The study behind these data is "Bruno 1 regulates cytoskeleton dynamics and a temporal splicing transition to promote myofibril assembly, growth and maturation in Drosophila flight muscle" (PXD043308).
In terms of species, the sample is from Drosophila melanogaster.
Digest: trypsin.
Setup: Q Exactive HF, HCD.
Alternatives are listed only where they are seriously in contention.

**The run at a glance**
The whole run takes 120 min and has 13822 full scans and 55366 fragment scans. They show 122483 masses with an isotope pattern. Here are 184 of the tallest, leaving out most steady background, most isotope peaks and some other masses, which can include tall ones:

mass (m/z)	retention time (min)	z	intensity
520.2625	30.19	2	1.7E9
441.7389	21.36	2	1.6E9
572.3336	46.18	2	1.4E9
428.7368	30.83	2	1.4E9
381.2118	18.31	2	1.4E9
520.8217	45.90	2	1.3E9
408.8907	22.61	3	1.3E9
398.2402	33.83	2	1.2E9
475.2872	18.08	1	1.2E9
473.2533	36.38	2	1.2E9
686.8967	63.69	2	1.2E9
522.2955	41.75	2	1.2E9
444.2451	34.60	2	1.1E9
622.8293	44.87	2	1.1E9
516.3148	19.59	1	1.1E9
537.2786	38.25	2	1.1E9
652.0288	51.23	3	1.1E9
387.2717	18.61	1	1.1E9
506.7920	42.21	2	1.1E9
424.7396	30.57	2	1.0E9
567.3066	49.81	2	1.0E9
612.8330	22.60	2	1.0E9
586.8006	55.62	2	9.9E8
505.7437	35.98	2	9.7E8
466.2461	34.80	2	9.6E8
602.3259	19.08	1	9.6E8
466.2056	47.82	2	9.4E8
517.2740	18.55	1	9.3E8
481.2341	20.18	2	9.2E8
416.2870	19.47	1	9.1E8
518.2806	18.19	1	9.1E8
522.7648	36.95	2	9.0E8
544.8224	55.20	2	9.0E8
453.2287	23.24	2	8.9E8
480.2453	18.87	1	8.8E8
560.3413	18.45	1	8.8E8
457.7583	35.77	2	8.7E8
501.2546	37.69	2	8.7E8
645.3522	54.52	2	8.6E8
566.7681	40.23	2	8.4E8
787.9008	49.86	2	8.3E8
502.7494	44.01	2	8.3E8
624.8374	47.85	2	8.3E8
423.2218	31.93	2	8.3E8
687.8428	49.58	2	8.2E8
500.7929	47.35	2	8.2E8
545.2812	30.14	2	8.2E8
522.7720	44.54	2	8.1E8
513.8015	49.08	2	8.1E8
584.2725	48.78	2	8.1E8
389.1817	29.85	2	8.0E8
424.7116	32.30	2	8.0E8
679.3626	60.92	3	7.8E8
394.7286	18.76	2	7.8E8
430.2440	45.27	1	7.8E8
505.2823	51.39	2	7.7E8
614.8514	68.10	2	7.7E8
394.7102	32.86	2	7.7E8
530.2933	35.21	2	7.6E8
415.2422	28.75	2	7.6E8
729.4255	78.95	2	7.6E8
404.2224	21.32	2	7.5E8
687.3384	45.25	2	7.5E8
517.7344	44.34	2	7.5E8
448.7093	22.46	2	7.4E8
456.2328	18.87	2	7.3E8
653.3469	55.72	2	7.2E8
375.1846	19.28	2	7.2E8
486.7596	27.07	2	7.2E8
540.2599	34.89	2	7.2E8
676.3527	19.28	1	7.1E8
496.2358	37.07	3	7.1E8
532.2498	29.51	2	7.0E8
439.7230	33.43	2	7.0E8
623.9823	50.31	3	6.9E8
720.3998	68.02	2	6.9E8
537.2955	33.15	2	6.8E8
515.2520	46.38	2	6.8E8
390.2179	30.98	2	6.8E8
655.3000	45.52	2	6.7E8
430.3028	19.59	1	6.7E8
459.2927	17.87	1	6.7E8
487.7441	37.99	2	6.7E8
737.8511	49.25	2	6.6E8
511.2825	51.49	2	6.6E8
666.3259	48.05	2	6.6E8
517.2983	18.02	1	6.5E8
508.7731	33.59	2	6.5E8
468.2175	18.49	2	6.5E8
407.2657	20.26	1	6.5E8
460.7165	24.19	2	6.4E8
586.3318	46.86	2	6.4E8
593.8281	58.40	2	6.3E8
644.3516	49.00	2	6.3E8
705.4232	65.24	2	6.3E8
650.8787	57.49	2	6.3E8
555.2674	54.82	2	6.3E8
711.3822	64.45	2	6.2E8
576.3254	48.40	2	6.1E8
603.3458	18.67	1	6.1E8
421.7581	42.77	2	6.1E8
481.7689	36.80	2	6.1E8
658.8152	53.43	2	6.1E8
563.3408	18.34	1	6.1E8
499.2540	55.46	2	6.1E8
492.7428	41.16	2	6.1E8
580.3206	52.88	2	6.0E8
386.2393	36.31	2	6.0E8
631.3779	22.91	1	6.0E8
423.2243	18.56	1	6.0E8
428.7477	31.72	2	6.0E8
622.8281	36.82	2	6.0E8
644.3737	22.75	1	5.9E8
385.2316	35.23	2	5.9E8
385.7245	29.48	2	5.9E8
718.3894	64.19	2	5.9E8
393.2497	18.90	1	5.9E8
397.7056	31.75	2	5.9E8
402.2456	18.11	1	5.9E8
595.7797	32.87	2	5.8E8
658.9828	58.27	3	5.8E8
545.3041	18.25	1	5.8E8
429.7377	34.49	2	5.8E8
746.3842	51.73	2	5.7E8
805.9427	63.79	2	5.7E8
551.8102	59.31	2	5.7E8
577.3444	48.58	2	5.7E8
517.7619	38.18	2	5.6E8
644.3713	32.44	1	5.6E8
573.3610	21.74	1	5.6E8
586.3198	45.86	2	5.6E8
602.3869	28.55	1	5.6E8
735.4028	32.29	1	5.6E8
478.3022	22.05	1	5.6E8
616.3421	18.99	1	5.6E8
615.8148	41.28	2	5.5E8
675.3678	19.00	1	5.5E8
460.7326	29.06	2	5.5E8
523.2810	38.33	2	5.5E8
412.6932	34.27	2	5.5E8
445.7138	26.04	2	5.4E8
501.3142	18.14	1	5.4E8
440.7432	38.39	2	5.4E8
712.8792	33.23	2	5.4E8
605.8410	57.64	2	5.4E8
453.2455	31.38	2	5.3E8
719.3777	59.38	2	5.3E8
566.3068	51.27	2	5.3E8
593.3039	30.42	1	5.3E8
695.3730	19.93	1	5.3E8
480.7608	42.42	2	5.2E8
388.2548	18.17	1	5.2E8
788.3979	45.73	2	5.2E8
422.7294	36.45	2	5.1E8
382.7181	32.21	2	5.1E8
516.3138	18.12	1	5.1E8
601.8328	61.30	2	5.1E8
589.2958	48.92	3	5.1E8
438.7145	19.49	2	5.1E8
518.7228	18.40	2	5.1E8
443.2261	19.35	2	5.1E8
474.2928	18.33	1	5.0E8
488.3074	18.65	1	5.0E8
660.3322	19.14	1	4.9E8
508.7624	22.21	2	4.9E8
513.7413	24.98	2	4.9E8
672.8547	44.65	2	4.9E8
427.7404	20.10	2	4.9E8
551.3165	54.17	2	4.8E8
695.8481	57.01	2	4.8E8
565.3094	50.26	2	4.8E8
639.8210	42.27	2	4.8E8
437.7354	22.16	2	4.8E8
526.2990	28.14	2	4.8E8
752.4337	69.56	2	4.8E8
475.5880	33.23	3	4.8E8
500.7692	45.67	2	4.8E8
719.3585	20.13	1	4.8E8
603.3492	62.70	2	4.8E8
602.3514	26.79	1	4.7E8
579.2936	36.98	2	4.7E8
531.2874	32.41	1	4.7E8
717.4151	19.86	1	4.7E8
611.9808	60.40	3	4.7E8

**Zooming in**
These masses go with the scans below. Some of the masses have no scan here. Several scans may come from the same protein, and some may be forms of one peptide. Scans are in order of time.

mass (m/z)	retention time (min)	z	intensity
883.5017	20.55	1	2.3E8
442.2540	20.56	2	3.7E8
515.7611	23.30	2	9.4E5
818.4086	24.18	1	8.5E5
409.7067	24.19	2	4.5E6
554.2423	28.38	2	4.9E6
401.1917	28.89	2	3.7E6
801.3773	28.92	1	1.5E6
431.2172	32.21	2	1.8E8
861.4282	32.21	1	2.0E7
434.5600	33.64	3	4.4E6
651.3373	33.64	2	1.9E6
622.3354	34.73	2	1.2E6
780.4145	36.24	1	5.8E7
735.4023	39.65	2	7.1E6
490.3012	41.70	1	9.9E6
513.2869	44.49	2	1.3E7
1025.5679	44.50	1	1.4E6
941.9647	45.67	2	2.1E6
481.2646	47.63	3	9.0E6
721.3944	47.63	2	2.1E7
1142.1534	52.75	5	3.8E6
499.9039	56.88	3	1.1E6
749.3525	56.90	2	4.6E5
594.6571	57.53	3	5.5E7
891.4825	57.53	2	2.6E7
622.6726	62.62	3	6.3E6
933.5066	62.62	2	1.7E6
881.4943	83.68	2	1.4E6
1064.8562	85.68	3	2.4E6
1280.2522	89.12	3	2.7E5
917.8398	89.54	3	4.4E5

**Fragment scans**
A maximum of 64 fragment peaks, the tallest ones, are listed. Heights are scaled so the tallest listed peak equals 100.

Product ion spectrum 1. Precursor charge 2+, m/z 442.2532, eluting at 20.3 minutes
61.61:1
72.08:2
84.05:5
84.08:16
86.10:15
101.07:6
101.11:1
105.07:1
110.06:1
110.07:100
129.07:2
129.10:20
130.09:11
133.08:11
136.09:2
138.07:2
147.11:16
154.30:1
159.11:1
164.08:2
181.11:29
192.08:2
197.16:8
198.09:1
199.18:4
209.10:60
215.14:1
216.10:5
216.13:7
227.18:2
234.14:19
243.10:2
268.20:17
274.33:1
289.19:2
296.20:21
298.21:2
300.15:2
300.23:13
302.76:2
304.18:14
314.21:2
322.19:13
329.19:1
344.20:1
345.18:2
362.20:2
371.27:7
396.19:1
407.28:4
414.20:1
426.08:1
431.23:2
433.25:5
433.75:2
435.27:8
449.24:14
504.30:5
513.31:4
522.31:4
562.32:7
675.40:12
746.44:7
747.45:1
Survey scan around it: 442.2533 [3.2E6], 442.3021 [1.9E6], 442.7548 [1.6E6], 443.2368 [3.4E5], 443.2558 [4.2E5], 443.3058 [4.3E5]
Peak assignments: {"147.11": "y1 +K", "234.14": "y2 +S", "362.20": "y3 +Q", "449.24": "y4 +S", "562.32": "y5 +I", "675.40": "y6 +L", "746.44": "y7 +A", "209.10": "b2 +HA", "322.19": "b3 +L", "435.27": "b4 +I", "522.31": "b5 +S", "129.10": "y1-H2O", "130.09": "y1-NH3", "216.13": "y2-H2O", "344.20": "y3-H2O", "345.18": "y3-NH3", "431.23": "y4-H2O", "304.18": "b3-H2O", "504.30": "b5-H2O", "181.11": "a2", "407.28": "a4", "433.25": "precursor-H2O^2", "198.09": "internal SQ-H2O", "199.18": "internal LI-CO", "216.10": "internal SQ", "227.18": "internal LI", "296.20": "internal LIS-H2O", "298.21": "internal ALI", "314.21": "internal LIS", "84.05": "imm Q-NH3", "84.08": "imm K-NH3", "86.10": "imm L/I", "101.07": "imm Q", "101.11": "imm K", "110.07": "imm H"}
Likeliest peptide: HALISQSK (confidence 99%)
Source protein: Succinate--CoA ligase [ADP/GDP-forming] subunit alpha, mitochondrial (Scsalpha1, Q94522)

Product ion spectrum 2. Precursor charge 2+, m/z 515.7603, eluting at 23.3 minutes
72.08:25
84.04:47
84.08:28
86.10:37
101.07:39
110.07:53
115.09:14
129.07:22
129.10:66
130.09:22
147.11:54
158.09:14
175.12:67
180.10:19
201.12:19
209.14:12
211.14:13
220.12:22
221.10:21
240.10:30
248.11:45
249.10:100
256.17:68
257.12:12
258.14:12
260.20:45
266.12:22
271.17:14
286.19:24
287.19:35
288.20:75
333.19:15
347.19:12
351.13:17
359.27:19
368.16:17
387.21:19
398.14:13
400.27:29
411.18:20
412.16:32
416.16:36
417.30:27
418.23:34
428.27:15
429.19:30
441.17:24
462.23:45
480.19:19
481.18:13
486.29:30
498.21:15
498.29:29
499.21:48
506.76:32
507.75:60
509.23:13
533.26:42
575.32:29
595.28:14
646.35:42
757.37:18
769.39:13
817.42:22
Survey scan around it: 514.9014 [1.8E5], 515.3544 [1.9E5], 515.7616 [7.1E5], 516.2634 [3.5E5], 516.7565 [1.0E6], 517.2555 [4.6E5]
Peak assignments: {"147.11": "y1 +K", "347.19": "y3 +AE", "418.23": "y4 +A", "533.26": "y5 +D", "646.35": "y6 +L", "257.12": "b2 +QQ", "129.10": "y1-H2O", "130.09": "y1-NH3", "258.14": "y2-H2O", "757.37": "y7-NH3", "240.10": "b2-NH3", "368.16": "b3-NH3", "595.28": "b5-H2O", "101.07": "a1", "506.76": "precursor-H2O^2", "84.04": "imm E-H2O", "84.08": "imm K-NH3", "86.10": "imm L/I"}
Likeliest peptide: QQQLDAAEK (confidence 99%)
Source protein: GH02734p (CG32039-RA, B9EQT3)

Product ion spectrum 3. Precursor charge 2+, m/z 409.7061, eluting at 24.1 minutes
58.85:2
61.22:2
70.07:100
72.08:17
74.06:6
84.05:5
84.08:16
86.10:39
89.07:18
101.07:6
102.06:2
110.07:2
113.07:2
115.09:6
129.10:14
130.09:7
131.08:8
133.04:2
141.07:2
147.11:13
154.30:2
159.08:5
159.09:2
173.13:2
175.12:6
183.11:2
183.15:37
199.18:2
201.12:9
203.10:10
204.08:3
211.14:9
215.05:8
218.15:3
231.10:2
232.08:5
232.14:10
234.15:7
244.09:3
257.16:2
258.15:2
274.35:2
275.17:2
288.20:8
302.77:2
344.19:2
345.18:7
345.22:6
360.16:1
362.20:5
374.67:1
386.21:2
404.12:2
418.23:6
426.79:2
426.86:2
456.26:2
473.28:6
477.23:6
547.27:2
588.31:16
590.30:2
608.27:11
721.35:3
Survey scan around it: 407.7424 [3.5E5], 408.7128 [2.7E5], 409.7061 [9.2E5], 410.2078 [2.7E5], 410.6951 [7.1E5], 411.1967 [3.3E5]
Peak assignments: {"147.11": "y1 +K", "234.15": "y2 +S", "362.20": "y3 +Q", "477.23": "y4 +D", "608.27": "y5 +M", "721.35": "y6 +L", "211.14": "b2 +PL", "129.10": "y1-H2O", "130.09": "y1-NH3", "344.19": "y3-H2O", "345.18": "y3-NH3", "183.15": "a2", "244.09": "internal DQ", "360.16": "internal LMD", "70.07": "imm P", "84.05": "imm Q-NH3", "84.08": "imm K-NH3", "86.10": "imm L/I", "101.07": "imm Q"}
Likeliest peptide: PLMDQSK (confidence 99%)
Source protein: Small ribosomal subunit protein uS9m (mRpS9, Q8SXF0)

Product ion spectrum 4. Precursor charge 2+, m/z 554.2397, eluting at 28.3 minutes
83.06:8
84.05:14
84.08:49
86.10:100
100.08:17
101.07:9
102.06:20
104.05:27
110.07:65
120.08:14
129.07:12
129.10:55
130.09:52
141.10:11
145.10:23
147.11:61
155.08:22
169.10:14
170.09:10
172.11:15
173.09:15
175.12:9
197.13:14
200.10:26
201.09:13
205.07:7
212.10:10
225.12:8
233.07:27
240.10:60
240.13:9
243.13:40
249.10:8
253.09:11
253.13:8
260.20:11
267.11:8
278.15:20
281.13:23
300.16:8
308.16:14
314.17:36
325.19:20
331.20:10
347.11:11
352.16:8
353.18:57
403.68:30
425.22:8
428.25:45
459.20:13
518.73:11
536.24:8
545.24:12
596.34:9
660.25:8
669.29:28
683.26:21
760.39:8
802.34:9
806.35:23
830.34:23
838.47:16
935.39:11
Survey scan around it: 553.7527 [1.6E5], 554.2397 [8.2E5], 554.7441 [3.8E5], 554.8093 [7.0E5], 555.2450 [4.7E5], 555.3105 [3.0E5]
Peak assignments: {"147.11": "y1 +K", "278.15": "y2 +M", "425.22": "y3 +F", "669.29": "y5 +DE", "806.35": "y6 +H", "403.68": "y6^2", "935.39": "y7 +E", "518.73": "y8^2 +T", "173.09": "b2 +AT", "683.26": "b6", "830.34": "b7 +F", "129.10": "y1-H2O", "130.09": "y1-NH3", "459.20": "y7-H2O^2", "155.08": "b2-H2O", "145.10": "a2", "802.34": "a7", "545.24": "precursor-H2O^2", "84.05": "imm E-H2O", "84.08": "imm K-NH3", "102.06": "imm E", "104.05": "imm M", "110.07": "imm H", "120.08": "imm F"}
Likeliest peptide: ATEHDEFMK (confidence 90%)
Source protein: Small ribosomal subunit protein uS9m (mRpS9, Q8SXF0)

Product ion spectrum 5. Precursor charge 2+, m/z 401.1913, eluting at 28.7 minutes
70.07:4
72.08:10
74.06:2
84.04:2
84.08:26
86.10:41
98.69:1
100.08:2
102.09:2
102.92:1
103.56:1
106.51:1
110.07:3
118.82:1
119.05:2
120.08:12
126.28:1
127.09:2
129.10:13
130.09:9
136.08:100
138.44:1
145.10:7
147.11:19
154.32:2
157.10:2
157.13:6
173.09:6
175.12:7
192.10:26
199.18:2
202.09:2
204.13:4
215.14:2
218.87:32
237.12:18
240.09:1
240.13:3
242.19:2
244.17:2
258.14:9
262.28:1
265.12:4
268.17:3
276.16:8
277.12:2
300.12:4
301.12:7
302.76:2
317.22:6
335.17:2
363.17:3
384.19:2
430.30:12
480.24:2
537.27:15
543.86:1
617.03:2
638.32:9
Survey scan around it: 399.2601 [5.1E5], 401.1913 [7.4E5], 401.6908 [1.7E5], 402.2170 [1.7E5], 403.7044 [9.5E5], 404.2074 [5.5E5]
Peak assignments: {"147.11": "y1 +K", "276.16": "y2 +E", "480.24": "y4 +GF", "537.27": "y5 +G", "638.32": "y6 +T", "265.12": "b2 +YT", "129.10": "y1-H2O", "130.09": "y1-NH3", "258.14": "y2-H2O", "237.12": "a2", "277.12": "internal FE", "363.17": "internal TGGF", "74.06": "imm T", "84.04": "imm E-H2O", "84.08": "imm K-NH3", "120.08": "imm F", "136.08": "imm Y"}
Likeliest peptide: YTGGFEK (confidence 99%)
Source protein: Protein NipSnap (Nipsnap, Q9VXK0)

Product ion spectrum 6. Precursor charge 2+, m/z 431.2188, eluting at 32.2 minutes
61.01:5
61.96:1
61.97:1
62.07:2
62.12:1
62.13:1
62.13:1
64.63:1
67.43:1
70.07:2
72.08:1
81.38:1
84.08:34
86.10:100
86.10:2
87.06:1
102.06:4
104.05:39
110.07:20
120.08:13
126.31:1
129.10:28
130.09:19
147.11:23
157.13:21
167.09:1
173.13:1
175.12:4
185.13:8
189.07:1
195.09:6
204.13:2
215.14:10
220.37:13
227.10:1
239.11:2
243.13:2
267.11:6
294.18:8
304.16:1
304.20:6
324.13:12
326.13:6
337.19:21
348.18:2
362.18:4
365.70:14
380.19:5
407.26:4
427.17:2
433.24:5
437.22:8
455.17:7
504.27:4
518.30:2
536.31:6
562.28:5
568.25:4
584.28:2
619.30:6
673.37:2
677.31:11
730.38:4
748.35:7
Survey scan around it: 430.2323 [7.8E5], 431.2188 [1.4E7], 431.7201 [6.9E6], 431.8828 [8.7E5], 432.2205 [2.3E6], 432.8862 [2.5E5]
Peak assignments: {"147.11": "y1 +K", "294.18": "y2 +F", "407.26": "y3 +L", "536.31": "y4 +E", "673.37": "y5 +H", "337.19": "y5^2", "730.38": "y6 +G", "365.70": "y6^2", "189.07": "b2 +MG", "326.13": "b3 +H", "455.17": "b4 +E", "568.25": "b5 +L", "129.10": "y1-H2O", "130.09": "y1-NH3", "518.30": "y4-H2O", "427.17": "a4", "167.09": "internal GH-CO", "195.09": "internal GH", "215.14": "internal EL-CO", "239.11": "internal HE-CO", "243.13": "internal EL", "267.11": "internal HE", "324.13": "internal GHE", "362.18": "internal HEL-H2O", "380.19": "internal HEL", "437.22": "internal GHEL", "84.08": "imm K-NH3", "86.10": "imm L/I", "102.06": "imm E", "104.05": "imm M", "110.07": "imm H", "120.08": "imm F"}
Likeliest peptide: MGHELFK (confidence 99%)
Source protein: Succinate--CoA ligase [ADP/GDP-forming] subunit alpha, mitochondrial (Scsalpha1, Q94522)

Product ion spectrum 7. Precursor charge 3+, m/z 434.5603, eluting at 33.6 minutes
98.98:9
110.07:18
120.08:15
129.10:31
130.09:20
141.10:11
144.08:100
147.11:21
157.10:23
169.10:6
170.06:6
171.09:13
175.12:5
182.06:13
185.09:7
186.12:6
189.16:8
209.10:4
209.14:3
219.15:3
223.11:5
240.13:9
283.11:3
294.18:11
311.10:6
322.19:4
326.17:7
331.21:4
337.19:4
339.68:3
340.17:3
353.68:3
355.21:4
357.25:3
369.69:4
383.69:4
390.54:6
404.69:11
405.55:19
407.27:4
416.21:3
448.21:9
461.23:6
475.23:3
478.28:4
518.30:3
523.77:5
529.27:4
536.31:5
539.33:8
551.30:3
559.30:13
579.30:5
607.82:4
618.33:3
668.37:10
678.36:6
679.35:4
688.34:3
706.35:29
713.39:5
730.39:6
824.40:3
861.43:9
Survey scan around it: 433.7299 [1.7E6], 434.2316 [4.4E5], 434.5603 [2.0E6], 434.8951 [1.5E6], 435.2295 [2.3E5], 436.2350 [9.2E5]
Against scan 6, the neutral mass is about 440.24 Da heavier. Recurring here: scan 6's y1, y2, y3, y4, y5^2 and y6.
Peak assignments: {"147.11": "y1 +K", "294.18": "y2 +F", "407.27": "y3 +L", "536.31": "y4 +E", "337.19": "y5^2 +H", "730.39": "y6 +G", "861.43": "y7 +M", "523.77": "y8^2 +K[Carbamidomethyl]", "559.30": "y9^2 +A", "607.82": "y10^2 +P", "405.55": "y10^3", "185.09": "b2 +SP", "383.69": "b7^2", "448.21": "b8^2 +E", "129.10": "y1-H2O", "130.09": "y1-NH3", "518.30": "y4-H2O", "157.10": "a2", "110.07": "imm H", "120.08": "imm F"}
Likeliest peptide: SPAK[Carbamidomethyl]MGHELFK (confidence 90%)
Source protein: Succinate--CoA ligase [ADP/GDP-forming] subunit alpha, mitochondrial (Scsalpha1, Q94522)

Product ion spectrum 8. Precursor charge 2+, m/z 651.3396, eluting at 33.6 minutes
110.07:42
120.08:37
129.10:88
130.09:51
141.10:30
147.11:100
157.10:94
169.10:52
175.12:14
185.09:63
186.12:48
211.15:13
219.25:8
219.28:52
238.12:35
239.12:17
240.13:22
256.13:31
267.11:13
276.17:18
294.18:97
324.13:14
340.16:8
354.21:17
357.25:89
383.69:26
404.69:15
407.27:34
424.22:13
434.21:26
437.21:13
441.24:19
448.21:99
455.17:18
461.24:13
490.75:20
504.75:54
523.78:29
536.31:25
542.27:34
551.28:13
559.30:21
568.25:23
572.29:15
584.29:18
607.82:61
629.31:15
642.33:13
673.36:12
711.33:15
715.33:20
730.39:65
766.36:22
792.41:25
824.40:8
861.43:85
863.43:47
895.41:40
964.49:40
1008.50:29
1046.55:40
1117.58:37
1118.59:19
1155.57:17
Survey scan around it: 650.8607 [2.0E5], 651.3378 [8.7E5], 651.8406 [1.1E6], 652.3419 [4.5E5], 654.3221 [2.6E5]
The same neutral mass as scan 7, in a different charge state and at about the same time. Recurring here: that scan's y2, y3, y4, y6, y7, y8^2, y9^2 and y10^2.
Peak assignments: {"147.11": "y1 +K", "294.18": "y2 +F", "407.27": "y3 +L", "536.31": "y4 +E", "673.36": "y5 +H", "730.39": "y6 +G", "861.43": "y7 +M", "1046.55": "y8 +K[Carbamidomethyl]", "523.78": "y8^2", "1117.58": "y9 +A", "559.30": "y9^2", "607.82": "y10^2 +P", "185.09": "b2 +SP", "256.13": "b3 +A", "441.24": "b4 +K[Carbamidomethyl]", "572.29": "b5 +M", "629.31": "b6 +G", "766.36": "b7 +H", "383.69": "b7^2", "895.41": "b8 +E", "448.21": "b8^2", "1008.50": "b9 +L", "504.75": "b9^2", "1155.57": "b10 +F", "129.10": "y1-H2O", "130.09": "y1-NH3", "276.17": "y2-H2O", "238.12": "b3-H2O", "424.22": "b4-NH3", "157.10": "a2", "642.33": "precursor-H2O^2", "141.10": "internal PA-CO", "169.10": "internal PA", "324.13": "internal GHE", "354.21": "internal PAK[Carbamidomethyl]", "437.21": "internal GHEL", "455.17": "internal MGHE", "110.07": "imm H", "120.08": "imm F"}
Likeliest peptide: SPAK[Carbamidomethyl]MGHELFK (confidence 90%)
Source protein: Succinate--CoA ligase [ADP/GDP-forming] subunit alpha, mitochondrial (Scsalpha1, Q94522)

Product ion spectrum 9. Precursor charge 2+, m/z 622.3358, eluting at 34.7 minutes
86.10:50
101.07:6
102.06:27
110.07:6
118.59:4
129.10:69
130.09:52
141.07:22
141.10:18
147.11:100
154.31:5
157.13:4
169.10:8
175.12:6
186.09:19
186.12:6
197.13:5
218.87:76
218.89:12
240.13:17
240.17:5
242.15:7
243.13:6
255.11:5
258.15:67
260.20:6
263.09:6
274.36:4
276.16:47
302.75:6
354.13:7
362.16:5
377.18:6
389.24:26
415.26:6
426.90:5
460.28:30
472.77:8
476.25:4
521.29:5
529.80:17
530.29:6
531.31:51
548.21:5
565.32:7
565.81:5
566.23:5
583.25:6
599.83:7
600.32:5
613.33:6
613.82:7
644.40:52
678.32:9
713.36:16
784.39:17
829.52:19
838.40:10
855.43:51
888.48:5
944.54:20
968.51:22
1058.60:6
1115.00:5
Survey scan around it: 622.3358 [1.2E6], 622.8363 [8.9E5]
Peak assignments: {"147.11": "y1 +K", "276.16": "y2 +E", "389.24": "y3 +L", "460.28": "y4 +A", "531.31": "y5 +A", "644.40": "y6 +I", "829.52": "y7 +K[Carbamidomethyl]", "415.26": "y7^2", "944.54": "y8 +D", "472.77": "y8^2", "529.80": "y9^2 +N", "186.09": "b3 +GGA", "713.36": "b7", "784.39": "b8 +A", "855.43": "b9 +A", "968.51": "b10 +L", "129.10": "y1-H2O", "130.09": "y1-NH3", "258.15": "y2-H2O", "583.25": "b6-NH3", "838.40": "b9-NH3", "476.25": "b10-NH3^2", "613.33": "precursor-H2O^2", "613.82": "precursor-NH3^2", "243.13": "internal LE", "86.10": "imm L/I", "102.06": "imm E"}
Likeliest peptide: GGANDK[Carbamidomethyl]IAALEK (confidence 75%)
Source protein: Succinate--CoA ligase [ADP/GDP-forming] subunit alpha, mitochondrial (Scsalpha1, Q94522), if the peptide is right

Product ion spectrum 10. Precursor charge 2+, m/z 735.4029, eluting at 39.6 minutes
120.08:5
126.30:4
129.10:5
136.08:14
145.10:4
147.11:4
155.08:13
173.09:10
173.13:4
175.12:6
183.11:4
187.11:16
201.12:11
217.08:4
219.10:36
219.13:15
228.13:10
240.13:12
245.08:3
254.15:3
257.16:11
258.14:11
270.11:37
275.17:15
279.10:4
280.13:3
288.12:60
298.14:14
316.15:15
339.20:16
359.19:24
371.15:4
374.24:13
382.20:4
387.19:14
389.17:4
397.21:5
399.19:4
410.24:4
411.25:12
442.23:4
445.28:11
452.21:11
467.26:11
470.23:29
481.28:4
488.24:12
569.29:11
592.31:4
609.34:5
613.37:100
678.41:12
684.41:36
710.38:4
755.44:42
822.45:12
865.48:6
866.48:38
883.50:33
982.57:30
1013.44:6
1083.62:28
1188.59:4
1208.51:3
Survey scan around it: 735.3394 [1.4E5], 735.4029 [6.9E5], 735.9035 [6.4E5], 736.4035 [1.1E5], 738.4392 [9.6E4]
Peak assignments: {"147.11": "y1 +K", "275.17": "y2 +Q", "374.24": "y3 +V", "445.28": "y4 +A", "613.37": "y6 +PA", "684.41": "y7 +A", "755.44": "y8 +A", "883.50": "y9 +Q", "982.57": "y10 +V", "1083.62": "y11 +T", "173.09": "b2 +AT", "288.12": "b3 +D", "387.19": "b4 +V", "488.24": "b5 +T", "129.10": "y1-H2O", "257.16": "y2-H2O", "258.14": "y2-NH3", "866.48": "y9-NH3", "155.08": "b2-H2O", "270.11": "b3-H2O", "470.23": "b5-H2O", "569.29": "b6-H2O", "145.10": "a2", "359.19": "a4", "173.13": "internal VT-CO", "183.11": "internal VT-H2O", "201.12": "internal VT", "217.08": "internal TD", "228.13": "internal VQ", "240.13": "internal AAP", "298.14": "internal TDV-H2O", "316.15": "internal TDV", "339.20": "internal PAAV", "467.26": "internal PAAVQ"}
Likeliest peptide: ATDVTVQAAPAAVQK (confidence 99%)
Source protein: Small ribosomal subunit protein uS9m (mRpS9, Q8SXF0)

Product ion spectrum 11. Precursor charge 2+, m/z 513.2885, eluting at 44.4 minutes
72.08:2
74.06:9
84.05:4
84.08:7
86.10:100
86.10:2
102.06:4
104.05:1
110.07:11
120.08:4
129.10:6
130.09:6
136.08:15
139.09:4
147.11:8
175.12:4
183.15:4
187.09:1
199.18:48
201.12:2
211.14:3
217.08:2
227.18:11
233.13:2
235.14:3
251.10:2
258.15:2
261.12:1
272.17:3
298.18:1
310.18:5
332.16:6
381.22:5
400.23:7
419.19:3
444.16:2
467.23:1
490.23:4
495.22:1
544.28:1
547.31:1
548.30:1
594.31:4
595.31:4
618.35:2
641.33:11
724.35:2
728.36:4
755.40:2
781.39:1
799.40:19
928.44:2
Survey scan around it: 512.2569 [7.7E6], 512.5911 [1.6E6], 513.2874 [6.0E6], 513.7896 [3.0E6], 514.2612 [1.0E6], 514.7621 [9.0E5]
Peak assignments: {"147.11": "y1 +K", "310.18": "y2 +Y", "381.22": "y3 +A", "544.28": "y4 +Y", "641.33": "y5 +P", "728.36": "y6 +S", "799.40": "y7 +A", "227.18": "b2 +LI", "129.10": "y1-H2O", "130.09": "y1-NH3", "781.39": "y7-H2O", "199.18": "a2", "233.13": "internal PY-CO", "261.12": "internal PY", "332.16": "internal PYA", "419.19": "internal ASPY", "495.22": "internal PYAY", "84.08": "imm K-NH3", "86.10": "imm L/I", "136.08": "imm Y"}
Likeliest peptide: LIASPYAYK (confidence 99%)
Source protein: Small ribosomal subunit protein uS9m (mRpS9, Q8SXF0)

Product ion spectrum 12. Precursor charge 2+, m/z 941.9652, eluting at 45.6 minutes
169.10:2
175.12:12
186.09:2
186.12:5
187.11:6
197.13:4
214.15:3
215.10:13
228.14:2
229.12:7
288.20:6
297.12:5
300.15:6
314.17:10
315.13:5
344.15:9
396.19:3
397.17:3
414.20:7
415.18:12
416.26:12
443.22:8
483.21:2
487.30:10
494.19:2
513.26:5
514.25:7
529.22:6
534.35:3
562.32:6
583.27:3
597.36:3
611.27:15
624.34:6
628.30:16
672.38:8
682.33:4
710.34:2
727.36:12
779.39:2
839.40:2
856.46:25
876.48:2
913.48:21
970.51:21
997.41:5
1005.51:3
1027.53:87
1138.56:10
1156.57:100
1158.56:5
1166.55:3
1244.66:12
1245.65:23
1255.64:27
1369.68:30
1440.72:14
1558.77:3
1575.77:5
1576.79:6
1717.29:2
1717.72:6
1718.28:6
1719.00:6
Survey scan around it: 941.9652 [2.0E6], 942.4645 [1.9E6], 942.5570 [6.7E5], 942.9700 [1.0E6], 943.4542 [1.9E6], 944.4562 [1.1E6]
Peak assignments: {"175.12": "y1 +R", "288.20": "y2 +I", "416.26": "y4 +GA", "487.30": "y5 +A", "672.38": "y7 +GQ", "856.46": "y9 +PS", "913.48": "y10 +G", "970.51": "y11 +G", "1027.53": "y12 +G", "1156.57": "y13 +E", "1255.64": "y14 +V", "1369.68": "y15 +N", "1440.72": "y16 +A", "215.10": "b2 +VD", "314.17": "b3 +V", "443.22": "b4 +E", "514.25": "b5 +A", "628.30": "b6 +N", "727.36": "b7 +V", "1138.56": "y13-H2O", "611.27": "b6-NH3", "710.34": "b7-NH3", "187.11": "a2", "186.09": "internal AN", "229.12": "internal VE", "297.12": "internal EAN-H2O", "300.15": "internal VEA", "315.13": "internal EAN", "344.15": "internal DVE", "414.20": "internal VEAN"}
Likeliest peptide: VDVEANVEGGGPSGQAGAIR (confidence 99%)
Source protein: Small ribosomal subunit protein uS9m (mRpS9, Q8SXF0)

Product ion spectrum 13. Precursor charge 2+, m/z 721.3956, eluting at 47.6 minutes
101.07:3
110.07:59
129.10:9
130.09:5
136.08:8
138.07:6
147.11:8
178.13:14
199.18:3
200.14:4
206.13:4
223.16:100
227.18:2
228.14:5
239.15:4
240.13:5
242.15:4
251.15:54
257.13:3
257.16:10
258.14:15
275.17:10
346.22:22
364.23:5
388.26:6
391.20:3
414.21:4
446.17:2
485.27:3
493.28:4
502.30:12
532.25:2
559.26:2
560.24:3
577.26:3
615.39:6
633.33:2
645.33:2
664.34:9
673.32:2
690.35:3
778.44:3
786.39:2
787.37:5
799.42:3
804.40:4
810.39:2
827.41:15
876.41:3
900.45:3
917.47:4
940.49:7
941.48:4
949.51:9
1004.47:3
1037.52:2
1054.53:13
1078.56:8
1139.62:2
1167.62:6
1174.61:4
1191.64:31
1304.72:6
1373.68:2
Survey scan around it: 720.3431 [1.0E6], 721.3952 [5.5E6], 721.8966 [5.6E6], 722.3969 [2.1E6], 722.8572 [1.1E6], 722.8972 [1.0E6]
Peak assignments: {"147.11": "y1 +K", "275.17": "y2 +Q", "388.26": "y3 +I", "502.30": "y4 +N", "615.39": "y5 +L", "778.44": "y6 +Y", "949.51": "y8 +GN", "1078.56": "y9 +E", "1191.64": "y10 +L", "1304.72": "y11 +I", "251.15": "b2 +HI", "364.23": "b3 +L", "493.28": "b4 +E", "664.34": "b6 +GN", "827.41": "b7 +Y", "414.21": "b7^2", "940.49": "b8 +L", "1054.53": "b9 +N", "1167.62": "b10 +I", "129.10": "y1-H2O", "130.09": "y1-NH3", "257.16": "y2-H2O", "258.14": "y2-NH3", "485.27": "y4-NH3", "1174.61": "y10-NH3", "346.22": "b3-H2O", "1037.52": "b9-NH3", "223.16": "a2", "1139.62": "a10", "199.18": "internal IL-CO", "200.14": "internal LN-CO", "227.18": "internal IL", "228.14": "internal LN", "242.15": "internal IQ", "391.20": "internal NYL", "101.07": "imm Q", "110.07": "imm H", "136.08": "imm Y"}
Likeliest peptide: HILEGNYLNIQK (confidence 99%)
Source protein: GM17572p (CG33714-RA, C4IXV9)

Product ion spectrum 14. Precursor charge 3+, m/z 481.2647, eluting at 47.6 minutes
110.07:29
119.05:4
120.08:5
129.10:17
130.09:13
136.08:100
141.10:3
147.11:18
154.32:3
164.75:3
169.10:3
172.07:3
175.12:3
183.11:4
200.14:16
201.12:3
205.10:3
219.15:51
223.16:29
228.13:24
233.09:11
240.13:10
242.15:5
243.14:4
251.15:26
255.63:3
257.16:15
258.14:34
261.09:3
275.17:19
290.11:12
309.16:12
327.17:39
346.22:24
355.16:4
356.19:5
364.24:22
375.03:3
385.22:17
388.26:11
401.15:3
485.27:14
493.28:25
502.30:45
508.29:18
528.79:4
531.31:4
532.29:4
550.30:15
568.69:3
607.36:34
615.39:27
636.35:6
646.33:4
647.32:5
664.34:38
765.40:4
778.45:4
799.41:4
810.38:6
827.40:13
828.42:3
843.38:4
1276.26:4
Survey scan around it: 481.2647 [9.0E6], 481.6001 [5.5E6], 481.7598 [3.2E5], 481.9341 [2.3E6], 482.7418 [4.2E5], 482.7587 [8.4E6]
The same neutral mass as scan 13, in a different charge state and at about the same time. The peaks in common include that scan's b6, b7, y1, y2, y3, y4, y5 and y6.
Peak assignments: {"147.11": "y1 +K", "275.17": "y2 +Q", "388.26": "y3 +I", "502.30": "y4 +N", "615.39": "y5 +L", "778.45": "y6 +Y", "251.15": "b2 +HI", "364.24": "b3 +L", "493.28": "b4 +E", "550.30": "b5 +G", "664.34": "b6 +N", "827.40": "b7 +Y", "129.10": "y1-H2O", "130.09": "y1-NH3", "257.16": "y2-H2O", "258.14": "y2-NH3", "485.27": "y4-NH3", "243.14": "y4-NH3^2", "346.22": "b3-H2O", "532.29": "b5-H2O", "646.33": "b6-H2O", "647.32": "b6-NH3", "810.38": "b7-NH3", "223.16": "a2", "636.35": "a6", "799.41": "a7", "172.07": "internal GN", "200.14": "internal LN-CO", "228.13": "internal LN", "242.15": "internal IQ", "356.19": "internal NIQ", "110.07": "imm H", "136.08": "imm Y"}
Likeliest peptide: HILEGNYLNIQK (confidence 99%)
Source protein: GM17572p (CG33714-RA, C4IXV9)

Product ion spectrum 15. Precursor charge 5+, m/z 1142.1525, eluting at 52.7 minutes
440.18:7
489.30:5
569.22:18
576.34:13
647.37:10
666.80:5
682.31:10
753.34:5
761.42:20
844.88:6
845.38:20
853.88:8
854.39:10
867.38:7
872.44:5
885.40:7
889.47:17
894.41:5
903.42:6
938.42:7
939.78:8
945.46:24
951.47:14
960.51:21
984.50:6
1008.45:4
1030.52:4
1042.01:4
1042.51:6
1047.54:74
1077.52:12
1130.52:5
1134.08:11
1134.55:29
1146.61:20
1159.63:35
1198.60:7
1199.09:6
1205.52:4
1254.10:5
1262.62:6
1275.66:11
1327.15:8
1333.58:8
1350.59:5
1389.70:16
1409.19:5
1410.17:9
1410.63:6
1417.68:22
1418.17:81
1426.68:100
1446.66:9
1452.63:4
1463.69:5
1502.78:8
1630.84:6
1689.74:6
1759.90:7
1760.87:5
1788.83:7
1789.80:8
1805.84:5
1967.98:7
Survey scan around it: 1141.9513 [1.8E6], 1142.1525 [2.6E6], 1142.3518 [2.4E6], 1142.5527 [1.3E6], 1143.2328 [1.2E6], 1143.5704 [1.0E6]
Peak assignments: no assignments
Likeliest peptide: no confident match

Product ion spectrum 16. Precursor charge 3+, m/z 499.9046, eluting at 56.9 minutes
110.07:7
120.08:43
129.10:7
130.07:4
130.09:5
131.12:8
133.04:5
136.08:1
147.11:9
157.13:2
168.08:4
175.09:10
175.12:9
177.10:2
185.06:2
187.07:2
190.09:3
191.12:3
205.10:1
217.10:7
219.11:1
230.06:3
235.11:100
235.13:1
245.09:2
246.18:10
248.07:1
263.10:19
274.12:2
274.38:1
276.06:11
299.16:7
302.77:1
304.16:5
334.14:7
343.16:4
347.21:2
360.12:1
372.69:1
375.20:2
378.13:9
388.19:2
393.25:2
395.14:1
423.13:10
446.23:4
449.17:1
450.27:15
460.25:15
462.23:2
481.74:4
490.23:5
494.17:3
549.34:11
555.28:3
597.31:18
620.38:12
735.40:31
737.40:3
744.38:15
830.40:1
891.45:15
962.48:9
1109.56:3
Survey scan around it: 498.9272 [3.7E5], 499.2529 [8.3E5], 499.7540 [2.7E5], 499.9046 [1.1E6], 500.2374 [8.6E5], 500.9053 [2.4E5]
Peak assignments: {"175.12": "y1 +R", "304.16": "y2 +E", "460.25": "y4 +GV", "597.31": "y5 +H", "299.16": "y5^2", "744.38": "y6 +F", "372.69": "y6^2", "891.45": "y7 +F", "446.23": "y7^2", "962.48": "y8 +A", "481.74": "y8^2", "1109.56": "y9 +F", "555.28": "y9^2", "274.12": "b2 +IC[Carbamidomethyl]", "334.14": "internal DFA", "423.13": "internal C[Carbamidomethyl]DF", "494.17": "internal C[Carbamidomethyl]DFA", "110.07": "imm H", "120.08": "imm F", "133.04": "imm C(cam)"}
Likeliest peptide: IC[Carbamidomethyl]DFAFFHGVER (confidence 99%)
Source protein: LD24679p (Ar5, Q9VHX4)
Probably mixed in: DFDAVGFVK (2+), giving y1 147.11, y2 246.18, b2 263.10, b3 378.13, y3 393.25, b4 449.17, y4 450.27, y5 549.34, y6 620.38, y7 735.40

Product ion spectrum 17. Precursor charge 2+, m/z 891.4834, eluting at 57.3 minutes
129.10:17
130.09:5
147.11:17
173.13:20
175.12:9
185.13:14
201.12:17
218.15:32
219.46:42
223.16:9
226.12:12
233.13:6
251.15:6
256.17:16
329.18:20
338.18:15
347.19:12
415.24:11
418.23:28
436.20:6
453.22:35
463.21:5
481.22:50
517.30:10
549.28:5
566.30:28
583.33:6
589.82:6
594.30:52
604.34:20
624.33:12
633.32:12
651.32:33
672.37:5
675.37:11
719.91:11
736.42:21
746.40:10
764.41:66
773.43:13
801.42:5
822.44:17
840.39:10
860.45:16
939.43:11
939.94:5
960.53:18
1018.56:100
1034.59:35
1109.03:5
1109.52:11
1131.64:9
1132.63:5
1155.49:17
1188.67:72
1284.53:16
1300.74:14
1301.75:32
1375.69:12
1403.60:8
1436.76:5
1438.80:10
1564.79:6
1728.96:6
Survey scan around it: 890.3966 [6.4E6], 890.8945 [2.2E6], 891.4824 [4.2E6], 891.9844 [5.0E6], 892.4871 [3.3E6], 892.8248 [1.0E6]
Peak assignments: {"147.11": "y1 +K", "218.15": "y2 +A", "347.19": "y3 +E", "418.23": "y4 +A", "517.30": "y5 +V", "604.34": "y6 +S", "675.37": "y7 +A", "822.44": "y8 +F", "1018.56": "y10 +PV", "1131.64": "y11 +L", "1188.67": "y12 +G", "1301.75": "y13 +L", "1438.80": "y14 +H", "719.91": "y14^2", "481.22": "b5", "594.30": "b6 +L", "651.32": "b7 +G", "764.41": "b8 +L", "960.53": "b10 +PV", "589.82": "b12^2 +FA", "633.32": "b13^2 +S", "1564.79": "b16 +VAE", "129.10": "y1-H2O", "130.09": "y1-NH3", "201.12": "y2-NH3", "329.18": "y3-H2O", "463.21": "b5-H2O", "746.40": "b8-H2O", "624.33": "b13-H2O^2", "453.22": "a5", "566.30": "a6", "736.42": "a8", "223.16": "internal HL-CO", "251.15": "internal HL", "415.24": "internal PVFA"}
Likeliest peptide: GGTQHLGLPVFASVAEAK (confidence 99%)
Source protein: Succinate--CoA ligase [ADP/GDP-forming] subunit alpha, mitochondrial (Scsalpha1, Q94522)

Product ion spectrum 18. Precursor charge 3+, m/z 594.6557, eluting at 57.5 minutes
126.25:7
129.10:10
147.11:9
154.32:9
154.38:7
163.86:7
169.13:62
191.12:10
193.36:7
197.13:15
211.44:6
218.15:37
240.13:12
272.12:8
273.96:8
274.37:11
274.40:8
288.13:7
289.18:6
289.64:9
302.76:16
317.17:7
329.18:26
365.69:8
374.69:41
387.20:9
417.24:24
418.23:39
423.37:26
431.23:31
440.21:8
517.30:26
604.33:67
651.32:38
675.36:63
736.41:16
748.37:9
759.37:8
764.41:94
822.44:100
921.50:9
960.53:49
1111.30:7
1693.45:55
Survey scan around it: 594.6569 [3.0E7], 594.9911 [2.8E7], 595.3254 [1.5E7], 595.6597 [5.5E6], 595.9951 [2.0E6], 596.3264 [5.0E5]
Same neutral mass as scan 17, in a different charge state and at about the same time. The peaks in common include that scan's b8, y1, y2, y4, y5, y6, y7 and y8.
Peak assignments: {"147.11": "y1 +K", "218.15": "y2 +A", "418.23": "y4 +AE", "517.30": "y5 +V", "604.33": "y6 +S", "675.36": "y7 +A", "822.44": "y8 +F", "921.50": "y9 +V", "651.32": "b7", "764.41": "b8 +L", "431.23": "b9^2 +P", "129.10": "y1-H2O", "329.18": "y3-H2O", "736.41": "a8", "169.13": "internal PV-CO", "197.13": "internal PV"}
Likeliest peptide: GGTQHLGLPVFASVAEAK (confidence 99%)
Source protein: Succinate--CoA ligase [ADP/GDP-forming] subunit alpha, mitochondrial (Scsalpha1, Q94522)

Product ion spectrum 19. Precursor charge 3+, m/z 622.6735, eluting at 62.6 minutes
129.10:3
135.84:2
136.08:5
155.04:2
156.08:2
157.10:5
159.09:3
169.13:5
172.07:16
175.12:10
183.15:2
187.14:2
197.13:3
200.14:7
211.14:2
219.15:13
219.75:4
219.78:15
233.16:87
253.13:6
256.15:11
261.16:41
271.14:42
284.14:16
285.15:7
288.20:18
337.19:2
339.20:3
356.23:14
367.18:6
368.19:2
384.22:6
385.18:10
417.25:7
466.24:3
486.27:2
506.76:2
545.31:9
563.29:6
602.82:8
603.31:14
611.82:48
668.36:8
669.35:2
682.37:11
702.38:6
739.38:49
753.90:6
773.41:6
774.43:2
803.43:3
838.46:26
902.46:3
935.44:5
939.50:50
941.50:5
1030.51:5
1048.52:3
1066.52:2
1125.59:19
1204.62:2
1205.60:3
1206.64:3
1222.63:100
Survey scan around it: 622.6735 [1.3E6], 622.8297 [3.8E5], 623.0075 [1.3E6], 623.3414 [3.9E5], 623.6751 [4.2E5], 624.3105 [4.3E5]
Peak assignments: {"175.12": "y1 +R", "288.20": "y2 +L", "545.31": "y4 +QE", "682.37": "y5 +H", "739.38": "y6 +G", "838.46": "y7 +V", "939.50": "y8 +T", "1125.59": "y9 +W", "563.29": "y9^2", "1222.63": "y10 +P", "611.82": "y10^2", "668.36": "y11^2 +L", "753.90": "y13^2 +GN", "803.43": "y14^2 +V", "261.16": "b2 +IF", "417.25": "b4 +VG", "1204.62": "y10-H2O", "1205.60": "y10-NH3", "602.82": "y10-H2O^2", "603.31": "y10-NH3^2", "233.16": "a2", "129.10": "internal VG-CO", "157.10": "internal VG", "172.07": "internal GN", "183.15": "internal LP-CO", "211.14": "internal LP", "256.15": "internal PW-CO", "271.14": "internal VGN", "284.14": "internal PW", "384.22": "internal VGNL", "159.09": "imm W"}
Likeliest peptide: IFVGNLPWTVGHQELR (confidence 99%)
Source protein: GM17572p (CG33714-RA, C4IXV9)

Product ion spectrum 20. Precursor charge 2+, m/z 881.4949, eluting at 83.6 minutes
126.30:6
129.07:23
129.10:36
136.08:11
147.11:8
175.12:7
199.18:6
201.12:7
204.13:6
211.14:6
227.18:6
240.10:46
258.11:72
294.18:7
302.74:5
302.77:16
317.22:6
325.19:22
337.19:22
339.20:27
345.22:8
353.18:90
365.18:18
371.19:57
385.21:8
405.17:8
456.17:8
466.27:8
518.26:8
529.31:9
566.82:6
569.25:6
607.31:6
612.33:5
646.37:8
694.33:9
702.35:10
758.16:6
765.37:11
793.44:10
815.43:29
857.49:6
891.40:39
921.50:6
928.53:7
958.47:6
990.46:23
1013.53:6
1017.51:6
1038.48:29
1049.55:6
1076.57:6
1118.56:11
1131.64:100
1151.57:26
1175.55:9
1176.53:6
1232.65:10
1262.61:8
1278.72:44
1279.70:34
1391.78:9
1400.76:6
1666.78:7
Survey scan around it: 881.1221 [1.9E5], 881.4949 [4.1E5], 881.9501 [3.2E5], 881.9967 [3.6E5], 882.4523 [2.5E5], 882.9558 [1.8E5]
Peak assignments: {"147.11": "y1 +K", "204.13": "y2 +G", "317.22": "y3 +L", "793.44": "y7", "921.50": "y8 +Q", "1131.64": "y10 +PL", "1278.72": "y11 +F", "258.11": "b2 +EQ", "371.19": "b3 +L", "129.10": "y1-H2O", "240.10": "b2-H2O", "353.18": "b3-H2O", "466.27": "b4-H2O", "211.14": "internal PL", "227.18": "internal LL", "339.20": "internal PLQ"}
Likeliest peptide: EQLLFPLQFSELLGK (confidence 99%)
Source protein: Small ribosomal subunit protein uS9m (mRpS9, Q8SXF0)
Probably mixed in: LDVGVQLSWASGTSNTK (2+), giving b4 385.21, y6 607.31, b6 612.33, y7 694.33, y8 765.37, y10 1038.48, y11 1151.57

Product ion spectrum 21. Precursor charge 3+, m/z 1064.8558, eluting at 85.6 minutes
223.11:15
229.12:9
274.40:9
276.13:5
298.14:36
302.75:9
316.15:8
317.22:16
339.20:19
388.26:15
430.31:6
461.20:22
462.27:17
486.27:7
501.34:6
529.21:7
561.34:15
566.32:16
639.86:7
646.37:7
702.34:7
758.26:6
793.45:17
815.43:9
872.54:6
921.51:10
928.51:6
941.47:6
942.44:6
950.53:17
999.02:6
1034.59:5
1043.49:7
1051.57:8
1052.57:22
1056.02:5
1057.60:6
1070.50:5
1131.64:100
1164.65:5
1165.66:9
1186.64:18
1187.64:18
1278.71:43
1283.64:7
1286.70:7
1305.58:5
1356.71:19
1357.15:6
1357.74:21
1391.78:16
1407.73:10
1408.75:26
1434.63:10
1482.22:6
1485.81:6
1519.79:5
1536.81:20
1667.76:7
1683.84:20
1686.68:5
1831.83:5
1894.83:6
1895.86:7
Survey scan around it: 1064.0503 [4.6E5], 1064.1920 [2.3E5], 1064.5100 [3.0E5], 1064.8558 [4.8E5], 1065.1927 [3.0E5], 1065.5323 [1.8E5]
Peak assignments: {"317.22": "y3 +LGK", "430.31": "y4 +L", "646.37": "y6 +SE", "793.45": "y7 +F", "921.51": "y8 +Q", "1034.59": "y9 +L", "1131.64": "y10 +P", "566.32": "y10^2", "1278.71": "y11 +F", "639.86": "y11^2", "1391.78": "y12 +L", "229.12": "b2 +DI", "316.15": "b3 +S", "1686.68": "b13", "950.53": "y16-H2O^2", "298.14": "b3-H2O", "461.20": "b4-H2O", "1894.83": "b15-H2O", "276.13": "internal QF", "339.20": "internal PLQ", "486.27": "internal FPLQ"}
Likeliest peptide: DISYFEDENC[Carbamidomethyl]REQLLFPLQFSELLGK with an M+2 precursor (confidence 75%) or DISYFEDEN[Deamidated]C[Carbamidomethyl]REQLLFPLQFSELLGK with an M+1 precursor (confidence 10%)
Source protein: Small ribosomal subunit protein uS9m (mRpS9, Q8SXF0)

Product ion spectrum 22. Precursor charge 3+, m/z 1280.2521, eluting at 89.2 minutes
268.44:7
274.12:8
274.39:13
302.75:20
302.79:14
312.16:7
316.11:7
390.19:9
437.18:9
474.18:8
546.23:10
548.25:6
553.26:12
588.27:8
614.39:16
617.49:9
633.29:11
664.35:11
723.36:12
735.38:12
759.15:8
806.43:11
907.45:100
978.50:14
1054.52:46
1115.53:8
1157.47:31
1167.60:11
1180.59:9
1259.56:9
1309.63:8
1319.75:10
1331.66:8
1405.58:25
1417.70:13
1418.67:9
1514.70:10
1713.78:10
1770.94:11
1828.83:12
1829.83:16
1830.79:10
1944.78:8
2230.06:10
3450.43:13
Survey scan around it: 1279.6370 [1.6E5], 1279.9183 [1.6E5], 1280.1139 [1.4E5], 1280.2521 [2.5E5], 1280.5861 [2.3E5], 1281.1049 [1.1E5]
Peak assignments: {"390.19": "y3 +DQK", "553.26": "y4 +Y", "723.36": "y6 +GL", "907.45": "y8 +PS", "1054.52": "y9 +F", "1167.60": "y10 +L", "1417.70": "y12 +SY", "1157.47": "b11", "1405.58": "b13 +TF", "316.11": "internal DAE", "474.18": "internal TQED", "633.29": "internal PSGLYD"}
Likeliest peptide: HLANMM[Oxidation]GADAETFTQEDIDEAISYLFPSGLYDQK with an M+2 precursor (confidence 45%) or HLANM[Oxidation]MGADAETFTQEDIDEAISYLFPSGLYDQK with an M+2 precursor (confidence 40%)
Source protein: Small ribosomal subunit protein uS9m (mRpS9, Q8SXF0)

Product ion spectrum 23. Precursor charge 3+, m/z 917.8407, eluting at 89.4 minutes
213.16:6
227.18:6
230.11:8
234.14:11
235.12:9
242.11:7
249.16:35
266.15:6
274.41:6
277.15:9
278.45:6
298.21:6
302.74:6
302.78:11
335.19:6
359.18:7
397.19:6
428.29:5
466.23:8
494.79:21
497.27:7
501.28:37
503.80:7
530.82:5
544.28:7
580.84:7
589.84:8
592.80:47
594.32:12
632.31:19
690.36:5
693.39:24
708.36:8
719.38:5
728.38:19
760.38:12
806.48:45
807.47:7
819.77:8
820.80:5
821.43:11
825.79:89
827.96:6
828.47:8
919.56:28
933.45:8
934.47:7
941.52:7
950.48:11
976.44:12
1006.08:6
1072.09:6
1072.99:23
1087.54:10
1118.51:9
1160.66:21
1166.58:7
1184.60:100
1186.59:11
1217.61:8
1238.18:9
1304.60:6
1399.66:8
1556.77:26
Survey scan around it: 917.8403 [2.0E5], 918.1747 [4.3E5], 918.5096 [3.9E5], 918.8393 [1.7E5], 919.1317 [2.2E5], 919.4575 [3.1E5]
Peak assignments: {"234.14": "y2 +SK", "335.19": "y3 +T", "466.23": "y4 +M", "708.36": "y6 +LE", "821.43": "y7 +I", "950.48": "y8 +E", "1087.54": "y9 +H", "544.28": "y9^2", "1184.60": "y10 +P", "592.80": "y10^2", "1556.77": "y14", "941.52": "y17^2 +VLI", "1238.18": "y23^2", "825.79": "y23^3", "277.15": "b2 +YL", "690.36": "y6-H2O", "933.45": "y8-NH3", "1166.58": "y10-H2O", "249.16": "a2", "266.15": "internal PPA", "497.27": "internal PATQV", "594.32": "internal PPATQV"}
Likeliest peptide: YLPPATQVVLISATLPHEILEMTSK (confidence 90%)
Source protein: Eukaryotic initiation factor 4A-III (CG7483, Q9VHS8)

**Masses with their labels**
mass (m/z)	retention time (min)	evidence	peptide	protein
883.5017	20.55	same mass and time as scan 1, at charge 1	HALISQSK	Scsalpha1
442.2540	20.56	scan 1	HALISQSK	Scsalpha1
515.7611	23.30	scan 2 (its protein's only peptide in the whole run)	QQQLDAAEK	GH02734p (B9EQT3) (rests on one peptide)
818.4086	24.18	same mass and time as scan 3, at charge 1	PLMDQSK	mRpS9
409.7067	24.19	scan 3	PLMDQSK	mRpS9
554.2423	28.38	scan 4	ATEHDEFMK	mRpS9
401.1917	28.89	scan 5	YTGGFEK	Nipsnap
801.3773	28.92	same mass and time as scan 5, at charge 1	YTGGFEK	Nipsnap
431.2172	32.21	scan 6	MGHELFK	Scsalpha1
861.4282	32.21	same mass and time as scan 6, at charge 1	MGHELFK	Scsalpha1
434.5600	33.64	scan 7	SPAK[Carbamidomethyl]MGHELFK	Scsalpha1
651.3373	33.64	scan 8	SPAK[Carbamidomethyl]MGHELFK	Scsalpha1
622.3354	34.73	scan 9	GGANDK[Carbamidomethyl]IAALEK (uncertain)	Scsalpha1, if the peptide is right
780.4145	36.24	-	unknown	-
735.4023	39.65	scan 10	ATDVTVQAAPAAVQK	mRpS9
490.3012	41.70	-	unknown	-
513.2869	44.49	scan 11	LIASPYAYK	mRpS9
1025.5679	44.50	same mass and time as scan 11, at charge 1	LIASPYAYK	mRpS9
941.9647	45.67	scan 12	VDVEANVEGGGPSGQAGAIR	mRpS9
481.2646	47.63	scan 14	HILEGNYLNIQK	GM17572p (C4IXV9)
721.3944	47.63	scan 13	HILEGNYLNIQK	GM17572p (C4IXV9)
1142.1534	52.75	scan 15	unknown	-
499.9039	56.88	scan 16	IC[Carbamidomethyl]DFAFFHGVER	Ar5
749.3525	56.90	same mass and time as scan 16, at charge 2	IC[Carbamidomethyl]DFAFFHGVER	Ar5
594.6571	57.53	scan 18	GGTQHLGLPVFASVAEAK	Scsalpha1
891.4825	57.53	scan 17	GGTQHLGLPVFASVAEAK	Scsalpha1
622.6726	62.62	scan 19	IFVGNLPWTVGHQELR	GM17572p (C4IXV9)
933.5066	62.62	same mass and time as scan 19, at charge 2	IFVGNLPWTVGHQELR	GM17572p (C4IXV9)
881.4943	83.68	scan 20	EQLLFPLQFSELLGK	mRpS9
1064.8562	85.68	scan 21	DISYFEDENC[Carbamidomethyl]REQLLFPLQFSELLGK with an M+2 precursor (uncertain)	mRpS9
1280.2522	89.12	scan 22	HLANMM[Oxidation]GADAETFTQEDIDEAISYLFPSGLYDQK with an M+2 precursor (site uncertain)	mRpS9
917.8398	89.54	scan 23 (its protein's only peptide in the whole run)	YLPPATQVVLISATLPHEILEMTSK	CG7483 (rests on one peptide)

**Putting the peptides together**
- Scans 1, 6, 7, 8, 17 and 18: 4 peptides of Succinate--CoA ligase [ADP/GDP-forming] subunit alpha, mitochondrial (Scsalpha1, Q94522). These scans cover residues 73-90, 139-146 and 310-320 of its 328 residues. Scan 9 may belong here too.
- Scans 3, 4, 10, 11, 12, 20, 21 and 22: 8 peptides of Small ribosomal subunit protein uS9m (mRpS9, Q8SXF0). These scans cover residues 38-52, 66-74, 86-119, 227-235, 246-252 and 299-344 of its 395 residues.
- Scans 13, 14 and 19: 2 peptides of GM17572p (CG33714-RA, C4IXV9). These scans cover residues 47-62 and 108-119 of its 120 residues.